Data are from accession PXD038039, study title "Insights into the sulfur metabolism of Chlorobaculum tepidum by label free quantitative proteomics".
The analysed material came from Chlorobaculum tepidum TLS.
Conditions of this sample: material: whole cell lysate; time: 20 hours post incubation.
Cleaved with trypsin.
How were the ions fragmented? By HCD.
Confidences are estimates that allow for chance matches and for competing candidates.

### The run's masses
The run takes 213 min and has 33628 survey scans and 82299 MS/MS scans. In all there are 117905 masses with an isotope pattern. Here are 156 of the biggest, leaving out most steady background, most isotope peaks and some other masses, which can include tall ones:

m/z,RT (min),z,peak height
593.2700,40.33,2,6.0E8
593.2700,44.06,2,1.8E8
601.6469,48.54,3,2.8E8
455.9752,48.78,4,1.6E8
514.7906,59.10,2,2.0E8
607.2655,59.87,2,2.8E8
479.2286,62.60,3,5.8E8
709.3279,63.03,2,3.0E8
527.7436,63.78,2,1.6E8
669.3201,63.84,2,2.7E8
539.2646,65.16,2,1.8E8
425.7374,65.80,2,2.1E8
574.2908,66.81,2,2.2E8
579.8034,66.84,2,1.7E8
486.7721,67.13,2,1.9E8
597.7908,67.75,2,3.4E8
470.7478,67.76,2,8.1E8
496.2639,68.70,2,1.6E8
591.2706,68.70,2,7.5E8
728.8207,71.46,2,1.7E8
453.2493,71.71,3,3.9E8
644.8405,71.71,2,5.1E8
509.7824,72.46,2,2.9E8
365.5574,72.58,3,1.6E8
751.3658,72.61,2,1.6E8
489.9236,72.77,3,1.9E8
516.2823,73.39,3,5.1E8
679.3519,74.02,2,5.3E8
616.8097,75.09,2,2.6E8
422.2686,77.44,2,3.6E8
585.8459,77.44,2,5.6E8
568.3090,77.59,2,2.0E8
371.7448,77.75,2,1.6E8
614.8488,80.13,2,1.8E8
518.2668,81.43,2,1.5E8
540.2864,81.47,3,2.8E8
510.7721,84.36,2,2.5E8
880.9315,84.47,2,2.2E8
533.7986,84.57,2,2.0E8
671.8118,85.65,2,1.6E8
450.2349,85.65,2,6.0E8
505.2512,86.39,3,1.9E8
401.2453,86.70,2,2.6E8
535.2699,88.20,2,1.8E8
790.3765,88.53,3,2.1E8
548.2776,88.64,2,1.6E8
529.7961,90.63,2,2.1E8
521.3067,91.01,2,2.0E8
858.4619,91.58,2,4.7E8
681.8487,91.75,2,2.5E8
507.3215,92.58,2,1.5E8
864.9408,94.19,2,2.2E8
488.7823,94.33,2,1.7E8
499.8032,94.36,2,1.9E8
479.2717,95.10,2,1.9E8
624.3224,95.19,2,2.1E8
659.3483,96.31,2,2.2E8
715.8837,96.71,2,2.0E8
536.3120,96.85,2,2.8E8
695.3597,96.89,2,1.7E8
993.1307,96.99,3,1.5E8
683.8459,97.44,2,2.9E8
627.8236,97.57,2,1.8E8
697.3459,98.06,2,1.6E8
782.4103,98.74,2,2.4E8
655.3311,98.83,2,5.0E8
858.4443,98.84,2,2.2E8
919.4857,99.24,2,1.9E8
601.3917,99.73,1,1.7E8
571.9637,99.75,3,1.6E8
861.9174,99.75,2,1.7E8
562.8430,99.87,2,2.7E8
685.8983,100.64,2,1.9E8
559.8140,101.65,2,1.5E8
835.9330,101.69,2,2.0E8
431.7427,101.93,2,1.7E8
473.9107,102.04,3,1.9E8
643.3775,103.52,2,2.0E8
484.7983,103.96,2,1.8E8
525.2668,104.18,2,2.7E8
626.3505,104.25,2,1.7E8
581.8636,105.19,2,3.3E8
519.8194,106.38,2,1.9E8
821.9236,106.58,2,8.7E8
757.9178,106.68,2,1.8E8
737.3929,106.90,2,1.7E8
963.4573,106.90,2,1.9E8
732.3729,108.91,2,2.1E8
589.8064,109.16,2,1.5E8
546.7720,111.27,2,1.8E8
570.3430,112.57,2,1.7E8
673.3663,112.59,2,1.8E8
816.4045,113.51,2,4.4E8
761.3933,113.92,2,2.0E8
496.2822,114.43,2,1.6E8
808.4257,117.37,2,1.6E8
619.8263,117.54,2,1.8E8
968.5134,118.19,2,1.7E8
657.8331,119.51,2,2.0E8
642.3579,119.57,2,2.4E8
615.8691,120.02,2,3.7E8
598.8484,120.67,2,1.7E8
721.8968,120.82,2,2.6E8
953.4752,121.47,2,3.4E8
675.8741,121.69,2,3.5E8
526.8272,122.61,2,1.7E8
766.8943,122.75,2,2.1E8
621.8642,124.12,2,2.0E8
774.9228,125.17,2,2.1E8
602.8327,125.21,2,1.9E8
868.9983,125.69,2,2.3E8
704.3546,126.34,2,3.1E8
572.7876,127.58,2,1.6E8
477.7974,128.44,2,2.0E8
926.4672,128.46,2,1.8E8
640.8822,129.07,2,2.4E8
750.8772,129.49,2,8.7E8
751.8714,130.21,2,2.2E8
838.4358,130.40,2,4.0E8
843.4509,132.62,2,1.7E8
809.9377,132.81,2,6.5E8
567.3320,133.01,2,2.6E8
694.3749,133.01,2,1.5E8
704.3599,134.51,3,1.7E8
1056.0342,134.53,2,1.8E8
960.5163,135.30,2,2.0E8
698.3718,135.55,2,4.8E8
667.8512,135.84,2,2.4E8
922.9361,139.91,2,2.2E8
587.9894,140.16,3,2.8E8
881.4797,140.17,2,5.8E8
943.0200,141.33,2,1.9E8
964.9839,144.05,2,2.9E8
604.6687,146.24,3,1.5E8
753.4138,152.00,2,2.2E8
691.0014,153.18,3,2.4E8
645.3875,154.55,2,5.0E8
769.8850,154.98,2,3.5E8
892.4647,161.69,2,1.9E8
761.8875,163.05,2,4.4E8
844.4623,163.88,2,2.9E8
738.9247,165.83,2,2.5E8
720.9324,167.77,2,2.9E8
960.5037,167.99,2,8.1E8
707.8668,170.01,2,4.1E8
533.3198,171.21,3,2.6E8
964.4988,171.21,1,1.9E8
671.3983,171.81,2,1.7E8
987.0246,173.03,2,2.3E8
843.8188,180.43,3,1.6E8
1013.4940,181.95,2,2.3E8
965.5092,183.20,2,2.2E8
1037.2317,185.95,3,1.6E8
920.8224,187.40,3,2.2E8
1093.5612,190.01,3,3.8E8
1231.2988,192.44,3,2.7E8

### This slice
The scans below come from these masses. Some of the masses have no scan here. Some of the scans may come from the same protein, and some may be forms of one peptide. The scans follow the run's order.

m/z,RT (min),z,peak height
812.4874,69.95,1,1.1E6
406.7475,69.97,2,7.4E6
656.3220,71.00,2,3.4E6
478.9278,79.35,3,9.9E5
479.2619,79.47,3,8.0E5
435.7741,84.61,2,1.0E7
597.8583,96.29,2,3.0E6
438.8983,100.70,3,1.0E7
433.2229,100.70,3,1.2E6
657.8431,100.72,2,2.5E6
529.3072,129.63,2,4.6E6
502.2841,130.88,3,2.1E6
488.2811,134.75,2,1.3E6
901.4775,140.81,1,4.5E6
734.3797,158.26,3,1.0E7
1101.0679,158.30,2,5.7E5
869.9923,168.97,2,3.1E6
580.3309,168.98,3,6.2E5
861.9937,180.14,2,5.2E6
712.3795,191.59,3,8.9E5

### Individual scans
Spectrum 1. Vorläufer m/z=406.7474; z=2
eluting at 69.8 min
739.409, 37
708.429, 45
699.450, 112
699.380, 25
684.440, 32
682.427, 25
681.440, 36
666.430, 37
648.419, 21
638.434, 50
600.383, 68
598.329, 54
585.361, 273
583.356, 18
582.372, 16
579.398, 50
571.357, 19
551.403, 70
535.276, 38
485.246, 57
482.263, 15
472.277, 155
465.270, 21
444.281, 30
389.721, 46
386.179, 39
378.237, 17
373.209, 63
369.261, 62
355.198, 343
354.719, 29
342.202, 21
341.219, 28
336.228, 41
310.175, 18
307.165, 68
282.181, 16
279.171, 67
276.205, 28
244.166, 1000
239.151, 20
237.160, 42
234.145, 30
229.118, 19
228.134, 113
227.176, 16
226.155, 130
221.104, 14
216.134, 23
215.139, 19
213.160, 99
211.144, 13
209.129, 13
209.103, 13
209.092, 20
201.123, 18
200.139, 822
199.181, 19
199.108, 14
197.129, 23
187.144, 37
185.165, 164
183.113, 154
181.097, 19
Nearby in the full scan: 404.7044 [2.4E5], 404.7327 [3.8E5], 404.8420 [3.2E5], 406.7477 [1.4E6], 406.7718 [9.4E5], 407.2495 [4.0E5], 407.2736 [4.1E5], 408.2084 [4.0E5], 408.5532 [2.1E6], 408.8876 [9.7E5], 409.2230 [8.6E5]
Peptide: NILVEPK
Reliability: very strong, 98%
From: ATP-dependent Clp protease ATP-binding subunit ClpX (clpX, Q8KFC3)
Peak annotations: int LV-CO at 185.17, int IL-CO at 199.18, a2 at 200.14, int VE-CO at 201.12, int LV at 213.16, y2-H2O at 226.16, int IL at 227.18, b2 at 228.13, int VE at 229.12, y2 at 244.17, b3 at 341.22, int LVE at 342.20, y3-H2O at 355.20, y3 at 373.21, y4 at 472.28, y5 at 585.36

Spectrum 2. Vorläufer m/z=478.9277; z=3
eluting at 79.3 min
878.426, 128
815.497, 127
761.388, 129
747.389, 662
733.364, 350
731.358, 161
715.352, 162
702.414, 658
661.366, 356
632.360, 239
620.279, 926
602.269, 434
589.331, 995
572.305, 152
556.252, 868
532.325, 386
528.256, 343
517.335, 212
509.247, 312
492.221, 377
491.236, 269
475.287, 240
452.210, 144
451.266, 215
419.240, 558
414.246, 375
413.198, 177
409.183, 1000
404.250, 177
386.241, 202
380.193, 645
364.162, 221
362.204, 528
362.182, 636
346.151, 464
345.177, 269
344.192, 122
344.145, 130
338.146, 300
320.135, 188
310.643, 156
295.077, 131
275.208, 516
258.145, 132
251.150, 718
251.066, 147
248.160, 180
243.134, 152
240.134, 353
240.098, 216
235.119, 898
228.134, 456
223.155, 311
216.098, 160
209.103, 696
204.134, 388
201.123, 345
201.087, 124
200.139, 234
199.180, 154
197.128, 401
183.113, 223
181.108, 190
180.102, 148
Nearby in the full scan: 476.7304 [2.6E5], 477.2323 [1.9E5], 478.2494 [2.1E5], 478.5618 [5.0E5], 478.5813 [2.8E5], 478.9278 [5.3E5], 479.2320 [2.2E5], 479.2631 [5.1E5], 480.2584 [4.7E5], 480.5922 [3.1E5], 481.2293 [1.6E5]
Peptide: HPEQQLININTK
Reliability: very strong, 99%
From: ATP-dependent Clp protease ATP-binding subunit ClpX (clpX, Q8KFC3)
Peak annotations: b2 at 235.12, y2 at 248.16, b5++ at 310.64, y3-H2O at 344.19, y3-NH3 at 345.18, b3-H2O at 346.15, y3 at 362.20, b3 at 364.16, y4 at 475.29, b4 at 492.22, y5-NH3 at 572.31, y5 at 589.33, b5-H2O at 602.27, b5 at 620.28, y6 at 702.41, b6-H2O at 715.35, b6 at 733.36, y7 at 815.50
Probably co-isolated: HAEAFMDDIEKK/3 at m/z 478.56, with b2 at 209.10, y2 at 275.21, b3 at 338.15, y3 at 404.25, b4 at 409.18, y4 at 517.34, b5 at 556.25, y5 at 632.36, y6 at 747.39, y7 at 878.43

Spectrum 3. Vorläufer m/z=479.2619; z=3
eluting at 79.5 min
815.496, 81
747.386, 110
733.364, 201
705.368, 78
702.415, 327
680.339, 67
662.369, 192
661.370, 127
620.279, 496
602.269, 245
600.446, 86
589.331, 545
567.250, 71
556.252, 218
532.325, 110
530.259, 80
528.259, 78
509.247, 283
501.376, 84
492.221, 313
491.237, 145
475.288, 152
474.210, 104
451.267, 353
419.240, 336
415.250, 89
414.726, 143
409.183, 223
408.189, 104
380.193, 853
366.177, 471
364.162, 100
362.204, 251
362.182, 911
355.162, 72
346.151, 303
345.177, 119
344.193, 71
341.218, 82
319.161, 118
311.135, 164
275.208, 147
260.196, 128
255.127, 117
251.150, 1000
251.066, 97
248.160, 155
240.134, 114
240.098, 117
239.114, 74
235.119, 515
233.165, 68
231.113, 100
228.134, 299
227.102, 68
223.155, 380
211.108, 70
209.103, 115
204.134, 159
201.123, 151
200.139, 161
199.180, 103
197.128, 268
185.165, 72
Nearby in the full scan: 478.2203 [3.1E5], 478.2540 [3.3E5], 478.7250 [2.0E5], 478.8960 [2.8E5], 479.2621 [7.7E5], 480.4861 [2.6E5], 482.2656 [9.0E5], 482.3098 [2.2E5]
Peptide: HPEQQLININTK via the M+1 peak
Reliability: very strong, 99%
From: ATP-dependent Clp protease ATP-binding subunit ClpX (clpX, Q8KFC3)
Peak annotations: b2 at 235.12, y2 at 248.16, int LIN at 341.22, y3-H2O at 344.19, y3-NH3 at 345.18, b3-H2O at 346.15, int PEQ at 355.16, y3 at 362.20, b3 at 364.16, b7-H2O++ at 414.73, b4-H2O at 474.21, y4 at 475.29, b4 at 492.22, y5 at 589.33, b5-H2O at 602.27, b5 at 620.28, y6 at 702.42, a6 at 705.37, b6 at 733.36, y7 at 815.50

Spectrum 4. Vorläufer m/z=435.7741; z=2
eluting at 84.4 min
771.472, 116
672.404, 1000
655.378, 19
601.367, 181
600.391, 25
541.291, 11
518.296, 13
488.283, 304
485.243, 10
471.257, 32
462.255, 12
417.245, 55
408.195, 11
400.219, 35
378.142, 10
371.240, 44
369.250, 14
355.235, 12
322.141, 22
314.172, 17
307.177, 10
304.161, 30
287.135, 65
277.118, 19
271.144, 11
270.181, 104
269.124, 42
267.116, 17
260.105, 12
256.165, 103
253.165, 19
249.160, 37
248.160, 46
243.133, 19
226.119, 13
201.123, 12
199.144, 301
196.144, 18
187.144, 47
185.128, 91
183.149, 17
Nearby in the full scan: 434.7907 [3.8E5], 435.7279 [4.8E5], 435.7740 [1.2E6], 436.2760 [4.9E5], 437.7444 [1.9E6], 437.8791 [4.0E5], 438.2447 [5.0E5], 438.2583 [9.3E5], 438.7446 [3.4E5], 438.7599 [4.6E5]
Peptide: VVAIAIER
Reliability: very strong, 99%
From: ATP-dependent Clp protease ATP-binding subunit ClpX (clpX, Q8KFC3)
Peak annotations: int AI at 185.13, b2 at 199.14, int IE at 243.13, int AIA at 256.17, b3 at 270.18, y2-NH3 at 287.14, y2 at 304.16, int AIE at 314.17, int VAIA at 355.24, int AIAI at 369.25, y3-NH3 at 400.22, y3 at 417.25, y4-NH3 at 471.26, y4 at 488.28, y5 at 601.37, y6-NH3 at 655.38, y6 at 672.40, y7 at 771.47

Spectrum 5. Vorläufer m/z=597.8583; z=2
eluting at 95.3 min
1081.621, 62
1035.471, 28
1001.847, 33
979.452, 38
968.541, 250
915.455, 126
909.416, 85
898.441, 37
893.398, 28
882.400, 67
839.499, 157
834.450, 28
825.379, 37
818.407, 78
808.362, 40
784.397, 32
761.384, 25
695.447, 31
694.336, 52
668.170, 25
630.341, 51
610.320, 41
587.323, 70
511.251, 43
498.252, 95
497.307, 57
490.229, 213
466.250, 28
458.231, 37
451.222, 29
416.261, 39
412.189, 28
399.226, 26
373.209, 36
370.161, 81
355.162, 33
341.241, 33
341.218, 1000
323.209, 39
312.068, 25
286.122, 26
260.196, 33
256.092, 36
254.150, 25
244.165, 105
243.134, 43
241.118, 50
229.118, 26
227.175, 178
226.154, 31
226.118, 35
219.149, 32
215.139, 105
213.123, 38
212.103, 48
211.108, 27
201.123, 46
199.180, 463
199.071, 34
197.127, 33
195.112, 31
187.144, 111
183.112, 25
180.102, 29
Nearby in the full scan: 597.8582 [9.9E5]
Peptide: ILEGSVVGVPPK
Reliability: very strong, 99%
From: ATP-dependent Clp protease ATP-binding subunit ClpX (clpX, Q8KFC3)
Peak annotations: int PP at 195.11, int VP at 197.13, a2 at 199.18, y2-H2O at 226.15, b2 at 227.18, int LE at 243.13, y2 at 244.17, int GVP at 254.15, y3-H2O at 323.21, y3 at 341.22, y5 at 497.31, y7 at 695.45, y9 at 839.50, y10 at 968.54, y11 at 1081.62
Probably co-isolated: ITPGMM(ox)MGALR/2 at m/z 597.30, with b2 at 215.14, y4 at 416.26, y6 at 694.34, y7 at 825.38, y8 at 882.40, y9 at 979.45

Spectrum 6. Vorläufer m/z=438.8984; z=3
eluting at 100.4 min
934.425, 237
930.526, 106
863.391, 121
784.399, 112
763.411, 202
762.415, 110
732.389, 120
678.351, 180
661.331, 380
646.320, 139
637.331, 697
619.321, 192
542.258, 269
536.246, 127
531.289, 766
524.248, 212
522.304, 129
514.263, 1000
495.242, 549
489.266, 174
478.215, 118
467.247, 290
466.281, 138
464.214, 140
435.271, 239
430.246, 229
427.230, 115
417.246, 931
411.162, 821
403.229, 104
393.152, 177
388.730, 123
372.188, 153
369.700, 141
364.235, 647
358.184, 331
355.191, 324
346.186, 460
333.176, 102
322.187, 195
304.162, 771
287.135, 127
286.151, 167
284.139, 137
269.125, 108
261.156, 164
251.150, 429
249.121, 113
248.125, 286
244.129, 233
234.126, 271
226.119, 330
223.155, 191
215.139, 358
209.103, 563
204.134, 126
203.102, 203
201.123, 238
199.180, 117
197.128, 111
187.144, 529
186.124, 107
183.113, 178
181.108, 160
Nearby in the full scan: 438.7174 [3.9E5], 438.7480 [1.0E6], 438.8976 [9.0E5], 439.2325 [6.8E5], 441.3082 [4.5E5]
Peptide: LLHASDFNLER
Reliability: strong, 95%
From: ATP-dependent Clp protease ATP-binding subunit ClpX (clpX, Q8KFC3)
Peak annotations: a2 at 199.18, y2-H2O at 286.15, y2-NH3 at 287.14, y2 at 304.16, int LHA at 322.19, b3 at 364.24, int HASD at 411.16, y3 at 417.25, b4 at 435.27, y4-NH3 at 514.26, b5 at 522.30, y4 at 531.29, y9-NH3++ at 536.25, b6-H2O at 619.32, b6 at 637.33, y5-NH3 at 661.33, y5 at 678.35, b7 at 784.40, y7-NH3 at 863.39, y8-NH3 at 934.43
Probably co-isolated: RSNHLTIVVDKVENK/4 at m/z 438.75, with y2 at 261.16, b3 at 358.18, y4 at 489.27, b4 at 495.24, y6 at 732.39, y8 at 930.53

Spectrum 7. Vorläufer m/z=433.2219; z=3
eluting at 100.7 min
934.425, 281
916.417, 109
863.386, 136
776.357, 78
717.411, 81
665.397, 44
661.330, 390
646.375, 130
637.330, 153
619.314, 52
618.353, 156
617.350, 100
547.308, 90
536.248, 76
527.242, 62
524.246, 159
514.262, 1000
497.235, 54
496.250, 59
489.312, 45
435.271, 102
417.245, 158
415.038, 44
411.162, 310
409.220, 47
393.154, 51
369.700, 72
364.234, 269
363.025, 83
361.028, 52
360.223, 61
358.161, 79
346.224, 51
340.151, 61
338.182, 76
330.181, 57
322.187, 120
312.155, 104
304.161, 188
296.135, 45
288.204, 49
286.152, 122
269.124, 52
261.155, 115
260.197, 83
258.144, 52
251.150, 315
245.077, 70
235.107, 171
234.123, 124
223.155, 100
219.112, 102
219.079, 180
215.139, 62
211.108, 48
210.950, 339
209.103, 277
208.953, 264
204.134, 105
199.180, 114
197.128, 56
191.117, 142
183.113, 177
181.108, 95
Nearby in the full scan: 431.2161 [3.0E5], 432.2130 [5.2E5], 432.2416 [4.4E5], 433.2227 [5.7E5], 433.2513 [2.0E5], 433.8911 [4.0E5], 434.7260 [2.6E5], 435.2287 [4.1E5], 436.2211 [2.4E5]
Relative to scan 6, the neutral mass is about 17.03 Da lighter. Recurring here: that scan's b3, b4, b6, y2 and y3. Shifted by that mass: that scan's y4 to 514.26, y5 to 661.33.
Peptide: LLHASDFN(-nh3)LER
Reliability: moderate, 75%
Other contenders: anything else (very weak, 25%)
From: ATP-dependent Clp protease ATP-binding subunit ClpX (clpX, Q8KFC3), if the peptide is right
Peak annotations: int HA-CO at 181.11, int N(-nh3)L-CO at 183.11, a2 at 199.18, int HA at 209.10, int N(-nh3)L at 211.11, int LH-CO at 223.16, int LH at 251.15, y2-H2O at 286.15, int HAS at 296.14, y2 at 304.16, int LHA at 322.19, int N(-nh3)LE at 340.15, b3-H2O at 346.22, b3 at 364.23, int LHAS at 409.22, int HASD at 411.16, y3 at 417.25, b4 at 435.27, y4-H2O at 496.25, y4-NH3 at 497.24, y4 at 514.26, y9-H2O++ at 527.24, y9++ at 536.25, b6-H2O at 619.31, b6 at 637.33, y5 at 661.33, y6 at 776.36, y7 at 863.39, y8-H2O at 916.42, y8 at 934.43

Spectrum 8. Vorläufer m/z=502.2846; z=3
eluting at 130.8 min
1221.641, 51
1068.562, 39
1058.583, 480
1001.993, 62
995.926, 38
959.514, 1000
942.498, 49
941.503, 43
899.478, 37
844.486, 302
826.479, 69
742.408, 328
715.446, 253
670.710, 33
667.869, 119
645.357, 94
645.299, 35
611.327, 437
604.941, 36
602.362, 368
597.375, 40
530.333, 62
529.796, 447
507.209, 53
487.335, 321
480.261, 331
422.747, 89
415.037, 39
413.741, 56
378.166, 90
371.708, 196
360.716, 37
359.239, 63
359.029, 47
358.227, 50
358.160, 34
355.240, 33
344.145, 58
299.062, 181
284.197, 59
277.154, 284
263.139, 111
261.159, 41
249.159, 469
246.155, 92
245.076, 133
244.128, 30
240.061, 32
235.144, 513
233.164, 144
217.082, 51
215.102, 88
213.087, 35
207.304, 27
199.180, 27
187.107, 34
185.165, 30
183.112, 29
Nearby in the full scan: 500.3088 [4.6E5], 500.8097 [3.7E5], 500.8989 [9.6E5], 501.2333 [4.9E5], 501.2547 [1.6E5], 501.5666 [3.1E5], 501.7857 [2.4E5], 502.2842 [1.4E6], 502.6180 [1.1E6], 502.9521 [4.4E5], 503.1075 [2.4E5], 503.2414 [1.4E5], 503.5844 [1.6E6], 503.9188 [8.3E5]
Peptide: GIIYVDEIDKIAR
Reliability: very strong, 99%
From: ATP-dependent Clp protease ATP-binding subunit ClpX (clpX, Q8KFC3)
Peak annotations: int VD-CO at 187.11, int VD at 215.10, int DE-CO at 217.08, int YV-CO at 235.14, int DK at 244.13, int DE at 245.08, y2 at 246.16, int IY-CO at 249.16, int YV at 263.14, int IY at 277.15, b3 at 284.20, int VDE at 344.15, int DEI at 358.16, y6++ at 358.23, y3 at 359.24, int YVD at 378.17, y7-H2O++ at 413.74, y7++ at 422.75, y8++ at 480.26, y4 at 487.34, int YVDE at 507.21, y9++ at 529.80, y5 at 602.36, y10++ at 611.33, y11++ at 667.87, y6 at 715.45, y7-H2O at 826.48, y7 at 844.49, y8-H2O at 941.50, y8-H2O isotope at 942.50, y8 at 959.51, y9 at 1058.58, y10 at 1221.64

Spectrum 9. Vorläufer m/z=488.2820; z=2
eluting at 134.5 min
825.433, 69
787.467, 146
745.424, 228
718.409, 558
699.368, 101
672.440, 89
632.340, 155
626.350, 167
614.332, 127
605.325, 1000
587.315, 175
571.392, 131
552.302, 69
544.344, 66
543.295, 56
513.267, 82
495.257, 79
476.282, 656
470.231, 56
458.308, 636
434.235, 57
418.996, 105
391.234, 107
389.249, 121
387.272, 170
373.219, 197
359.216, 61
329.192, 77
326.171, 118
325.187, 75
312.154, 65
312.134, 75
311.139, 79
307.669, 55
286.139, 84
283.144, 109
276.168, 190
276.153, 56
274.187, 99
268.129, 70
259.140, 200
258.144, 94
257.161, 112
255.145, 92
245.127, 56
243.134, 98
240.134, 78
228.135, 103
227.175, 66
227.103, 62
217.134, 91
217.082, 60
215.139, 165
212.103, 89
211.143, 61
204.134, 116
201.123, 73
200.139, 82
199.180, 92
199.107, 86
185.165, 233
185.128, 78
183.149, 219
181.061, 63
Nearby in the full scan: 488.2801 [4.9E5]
Peptide: KSANVSITR
Reliability: strong, 90%
From: ATP-dependent Clp protease ATP-binding subunit ClpX (clpX, Q8KFC3)
Peak annotations: b2-NH3 at 199.11, y2-NH3 at 259.14, y2 at 276.17, y3 at 389.25, y4 at 476.28, b6 at 587.32
Probably co-isolated: VINM(ox)HTIKPIDTLAIVR/4 at m/z 488.28, with y2 at 274.19, y3 at 387.27, y4 at 458.31, y5 at 571.39, y6 at 672.44, y7 at 787.47, b7 at 825.43

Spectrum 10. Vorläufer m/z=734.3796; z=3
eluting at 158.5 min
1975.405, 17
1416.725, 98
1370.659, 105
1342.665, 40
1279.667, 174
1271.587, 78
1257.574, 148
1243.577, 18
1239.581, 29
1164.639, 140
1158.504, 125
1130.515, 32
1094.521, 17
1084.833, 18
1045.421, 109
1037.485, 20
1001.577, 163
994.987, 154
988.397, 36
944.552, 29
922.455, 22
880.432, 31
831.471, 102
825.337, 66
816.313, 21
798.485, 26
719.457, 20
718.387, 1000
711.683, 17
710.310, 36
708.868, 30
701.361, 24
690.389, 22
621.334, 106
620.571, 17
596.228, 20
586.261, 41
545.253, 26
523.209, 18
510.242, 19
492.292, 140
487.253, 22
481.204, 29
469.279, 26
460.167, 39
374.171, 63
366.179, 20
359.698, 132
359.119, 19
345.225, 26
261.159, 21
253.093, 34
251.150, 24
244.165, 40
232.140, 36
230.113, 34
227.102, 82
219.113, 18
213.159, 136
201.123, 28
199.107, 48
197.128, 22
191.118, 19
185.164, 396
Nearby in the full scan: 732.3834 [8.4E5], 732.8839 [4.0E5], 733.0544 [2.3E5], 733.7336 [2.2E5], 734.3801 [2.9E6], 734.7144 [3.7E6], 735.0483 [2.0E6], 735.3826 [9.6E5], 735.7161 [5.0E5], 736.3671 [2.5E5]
Peptide: LVTQDDLHDYGLIPEFIGR
Reliability: very strong, 99%
From: ATP-dependent Clp protease ATP-binding subunit ClpX (clpX, Q8KFC3)
Peak annotations: a2 at 185.16, int PE-CO at 199.11, int VT at 201.12, b2 at 213.16, int PE at 227.10, int TQ at 230.11, y2 at 232.14, int LH at 251.15, int HD at 253.09, int FI at 261.16, y3 at 345.23, int QDD at 359.12, y6++ at 359.70, int DLH at 366.18, int PEF at 374.17, int TQDD at 460.17, int DDLH at 481.20, int IPEF at 487.25, y4 at 492.29, b9-H2O++ at 510.24, y5 at 621.33, y6-NH3 at 701.36, y12++ at 708.87, y6 at 718.39, y7 at 831.47, y15++ at 880.43, b8 at 922.46, y8 at 944.55, y17++ at 994.99, y9 at 1001.58, b9 at 1037.49, y10 at 1164.64, b11 at 1257.57, y11 at 1279.67, a12 at 1342.67, b12 at 1370.66, y12 at 1416.73

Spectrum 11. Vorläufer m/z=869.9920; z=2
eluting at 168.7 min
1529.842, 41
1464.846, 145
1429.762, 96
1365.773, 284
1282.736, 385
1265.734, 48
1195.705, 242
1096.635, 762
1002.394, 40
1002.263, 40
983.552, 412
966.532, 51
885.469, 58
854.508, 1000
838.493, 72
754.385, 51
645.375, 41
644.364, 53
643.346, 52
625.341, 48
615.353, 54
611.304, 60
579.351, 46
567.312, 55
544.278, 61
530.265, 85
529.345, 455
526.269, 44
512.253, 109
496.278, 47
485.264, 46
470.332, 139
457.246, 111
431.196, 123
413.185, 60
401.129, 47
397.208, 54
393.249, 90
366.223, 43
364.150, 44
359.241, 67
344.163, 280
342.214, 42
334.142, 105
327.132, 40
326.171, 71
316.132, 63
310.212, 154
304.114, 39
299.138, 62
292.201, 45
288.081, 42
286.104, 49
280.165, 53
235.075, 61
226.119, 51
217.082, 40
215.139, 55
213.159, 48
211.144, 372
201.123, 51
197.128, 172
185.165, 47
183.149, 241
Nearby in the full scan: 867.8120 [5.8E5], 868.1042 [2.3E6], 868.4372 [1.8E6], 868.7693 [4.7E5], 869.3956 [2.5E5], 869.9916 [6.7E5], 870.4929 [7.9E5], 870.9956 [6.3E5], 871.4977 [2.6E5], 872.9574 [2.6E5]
Peptide: LPVM(ox)SVLEPLDAVALR
Reliability: very strong, 99%
From: ATP-dependent Clp protease ATP-binding subunit ClpX (clpX, Q8KFC3)
Peak annotations: a2 at 183.15, int VL-CO at 185.17, int PV at 197.13, b2 at 211.14, int VL at 213.16, int M(ox)S at 235.08, b3-H2O at 292.20, b3 at 310.21, int VM(ox)S-H2O at 316.13, int PLD at 326.17, int VM(ox)S at 334.14, y3-NH3 at 342.21, int PVM(ox) at 344.16, y3 at 359.24, b4-CH4SO at 393.25, int PLDA at 397.21, int PVM(ox)S at 431.20, b4 at 457.25, int PLDAV at 496.28, b5-H2O at 526.27, y5 at 529.35, int PVM(ox)SV at 530.27, b5 at 544.28, int PLDAVA at 567.31, b6-CH4SO at 579.35, a6 at 615.35, b6-H2O at 625.34, b6 at 643.35, y6 at 644.36, y8 at 854.51, b8 at 885.47, y9-NH3 at 966.53, y9 at 983.55, y10 at 1096.64, y11 at 1195.71, y12 at 1282.74, y13-CH4SO at 1365.77, y13 at 1429.76, y14-CH4SO at 1464.85

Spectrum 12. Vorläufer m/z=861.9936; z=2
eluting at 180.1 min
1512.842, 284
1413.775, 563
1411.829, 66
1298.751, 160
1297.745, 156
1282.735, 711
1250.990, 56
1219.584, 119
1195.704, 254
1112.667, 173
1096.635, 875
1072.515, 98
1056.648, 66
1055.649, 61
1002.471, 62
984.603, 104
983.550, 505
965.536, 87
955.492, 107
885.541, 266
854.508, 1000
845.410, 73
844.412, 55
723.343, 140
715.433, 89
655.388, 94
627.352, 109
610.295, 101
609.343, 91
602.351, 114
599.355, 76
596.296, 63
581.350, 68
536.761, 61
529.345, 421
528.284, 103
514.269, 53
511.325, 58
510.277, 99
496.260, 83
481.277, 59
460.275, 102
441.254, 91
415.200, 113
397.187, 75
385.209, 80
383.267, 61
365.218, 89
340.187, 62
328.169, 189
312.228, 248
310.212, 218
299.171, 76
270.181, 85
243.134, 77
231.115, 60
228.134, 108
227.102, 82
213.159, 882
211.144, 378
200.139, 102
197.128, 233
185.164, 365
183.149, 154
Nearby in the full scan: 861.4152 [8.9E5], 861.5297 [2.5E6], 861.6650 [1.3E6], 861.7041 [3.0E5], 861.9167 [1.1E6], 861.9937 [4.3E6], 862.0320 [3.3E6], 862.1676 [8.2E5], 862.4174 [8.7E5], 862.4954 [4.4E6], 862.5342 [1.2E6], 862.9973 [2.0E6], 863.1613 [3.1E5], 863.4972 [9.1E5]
Against scan 11, the neutral mass is about 16.00 Da lighter. Shared peaks include that scan's b2, b3, y5, y8, y9, y10, y11 and y12. Shifted by that mass: scan 11's b4 to 441.25, b5 to 528.28, b6 to 627.35, y13 to 1413.78.
Peptide: LPVMSVLEPLDAVALR
Reliability: very strong, 99%
From: ATP-dependent Clp protease ATP-binding subunit ClpX (clpX, Q8KFC3)
Peak annotations: a2 at 183.15, int VL-CO at 185.16, int PV at 197.13, b2 at 211.14, int VL at 213.16, int EP at 227.10, int VM at 231.12, int LE at 243.13, b3 at 310.21, int PVM at 328.17, int LEP at 340.19, int PVMS at 415.20, b4 at 441.25, b5-H2O at 510.28, int PVMSV at 514.27, b5 at 528.28, y5 at 529.35, a6 at 599.36, b6-H2O at 609.34, b6 at 627.35, y8 at 854.51, y9-H2O at 965.54, y9 at 983.55, y10 at 1096.64, y11 at 1195.70, y12 at 1282.74, y13 at 1413.78, y14 at 1512.84

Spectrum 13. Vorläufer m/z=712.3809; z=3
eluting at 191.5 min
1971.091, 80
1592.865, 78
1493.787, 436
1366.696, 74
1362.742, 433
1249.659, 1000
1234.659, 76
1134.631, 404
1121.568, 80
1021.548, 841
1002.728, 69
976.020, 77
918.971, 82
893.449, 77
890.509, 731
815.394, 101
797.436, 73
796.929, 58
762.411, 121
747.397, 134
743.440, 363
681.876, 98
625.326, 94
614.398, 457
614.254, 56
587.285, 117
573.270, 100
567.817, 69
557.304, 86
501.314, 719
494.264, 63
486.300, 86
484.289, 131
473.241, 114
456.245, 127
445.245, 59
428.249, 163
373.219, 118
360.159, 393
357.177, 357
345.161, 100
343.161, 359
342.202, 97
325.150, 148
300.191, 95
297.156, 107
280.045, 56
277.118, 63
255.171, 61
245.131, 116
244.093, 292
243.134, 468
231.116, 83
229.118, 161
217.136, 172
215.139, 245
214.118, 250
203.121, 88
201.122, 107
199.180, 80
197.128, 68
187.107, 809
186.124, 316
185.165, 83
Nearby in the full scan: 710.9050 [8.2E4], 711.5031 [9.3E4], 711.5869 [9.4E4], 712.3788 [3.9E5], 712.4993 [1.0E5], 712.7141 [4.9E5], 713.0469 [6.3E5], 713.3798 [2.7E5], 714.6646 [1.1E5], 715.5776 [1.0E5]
Peptide: SVLENVMIDIMFELPTRK
Reliability: very strong, 99%
From: ATP-dependent Clp protease ATP-binding subunit ClpX (clpX, Q8KFC3)
Peak annotations: int NV-CO at 186.12, b2 at 187.11, int ID-CO at 201.12, int VM-CO at 203.12, int NV at 214.12, int LE-CO at 215.14, int MI-CO at 217.14, int ID at 229.12, int VM at 231.12, int LE at 243.13, int EN at 244.09, int MI at 245.13, int FE at 277.12, b3 at 300.19, int ENV-H2O at 325.15, int VLE at 342.20, int ENV at 343.16, int NVM at 345.16, int LEN at 357.18, int MID at 360.16, int VLEN at 456.25, int MIDI at 473.24, y4-NH3 at 484.29, y4 at 501.31, y9++ at 567.82, y5 at 614.40, y11++ at 681.88, y6 at 743.44, y12++ at 747.40, y13++ at 796.93, y13++ isotope at 797.44, y7 at 890.51, y8 at 1021.55, y9 at 1134.63, y10 at 1249.66, y11 at 1362.74, y12 at 1493.79, y13 at 1592.87

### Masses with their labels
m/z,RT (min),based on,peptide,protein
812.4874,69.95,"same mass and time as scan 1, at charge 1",NILVEPK,clpX
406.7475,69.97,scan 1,NILVEPK,clpX
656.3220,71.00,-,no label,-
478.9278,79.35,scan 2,HPEQQLININTK,clpX
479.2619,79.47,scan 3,HPEQQLININTK via the M+1 peak,clpX
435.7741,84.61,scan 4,VVAIAIER,clpX
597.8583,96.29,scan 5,ILEGSVVGVPPK,clpX
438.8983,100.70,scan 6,LLHASDFNLER,clpX
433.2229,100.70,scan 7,LLHASDFN(-nh3)LER (uncertain),"clpX, if the peptide is right"
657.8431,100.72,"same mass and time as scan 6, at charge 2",LLHASDFNLER,clpX
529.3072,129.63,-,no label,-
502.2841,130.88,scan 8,GIIYVDEIDKIAR,clpX
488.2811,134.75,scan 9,KSANVSITR,clpX
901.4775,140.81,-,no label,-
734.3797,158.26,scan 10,LVTQDDLHDYGLIPEFIGR,clpX
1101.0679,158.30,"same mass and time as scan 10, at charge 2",LVTQDDLHDYGLIPEFIGR,clpX
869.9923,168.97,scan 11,LPVM(ox)SVLEPLDAVALR,clpX
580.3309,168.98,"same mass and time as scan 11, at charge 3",LPVM(ox)SVLEPLDAVALR,clpX
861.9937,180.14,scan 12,LPVMSVLEPLDAVALR,clpX
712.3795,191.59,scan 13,SVLENVMIDIMFELPTRK,clpX

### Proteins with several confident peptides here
- Scans 1, 2, 3, 4, 5, 6, 8, 9, 10, 11, 12 and 13: 10 peptides of ATP-dependent Clp protease ATP-binding subunit ClpX (clpX, Q8KFC3). These scans cover residues 184-194, 198-219, 233-244, 249-260, 306-347, 375-382 and 391-408 of its 439 residues. Scan 7 may belong here too.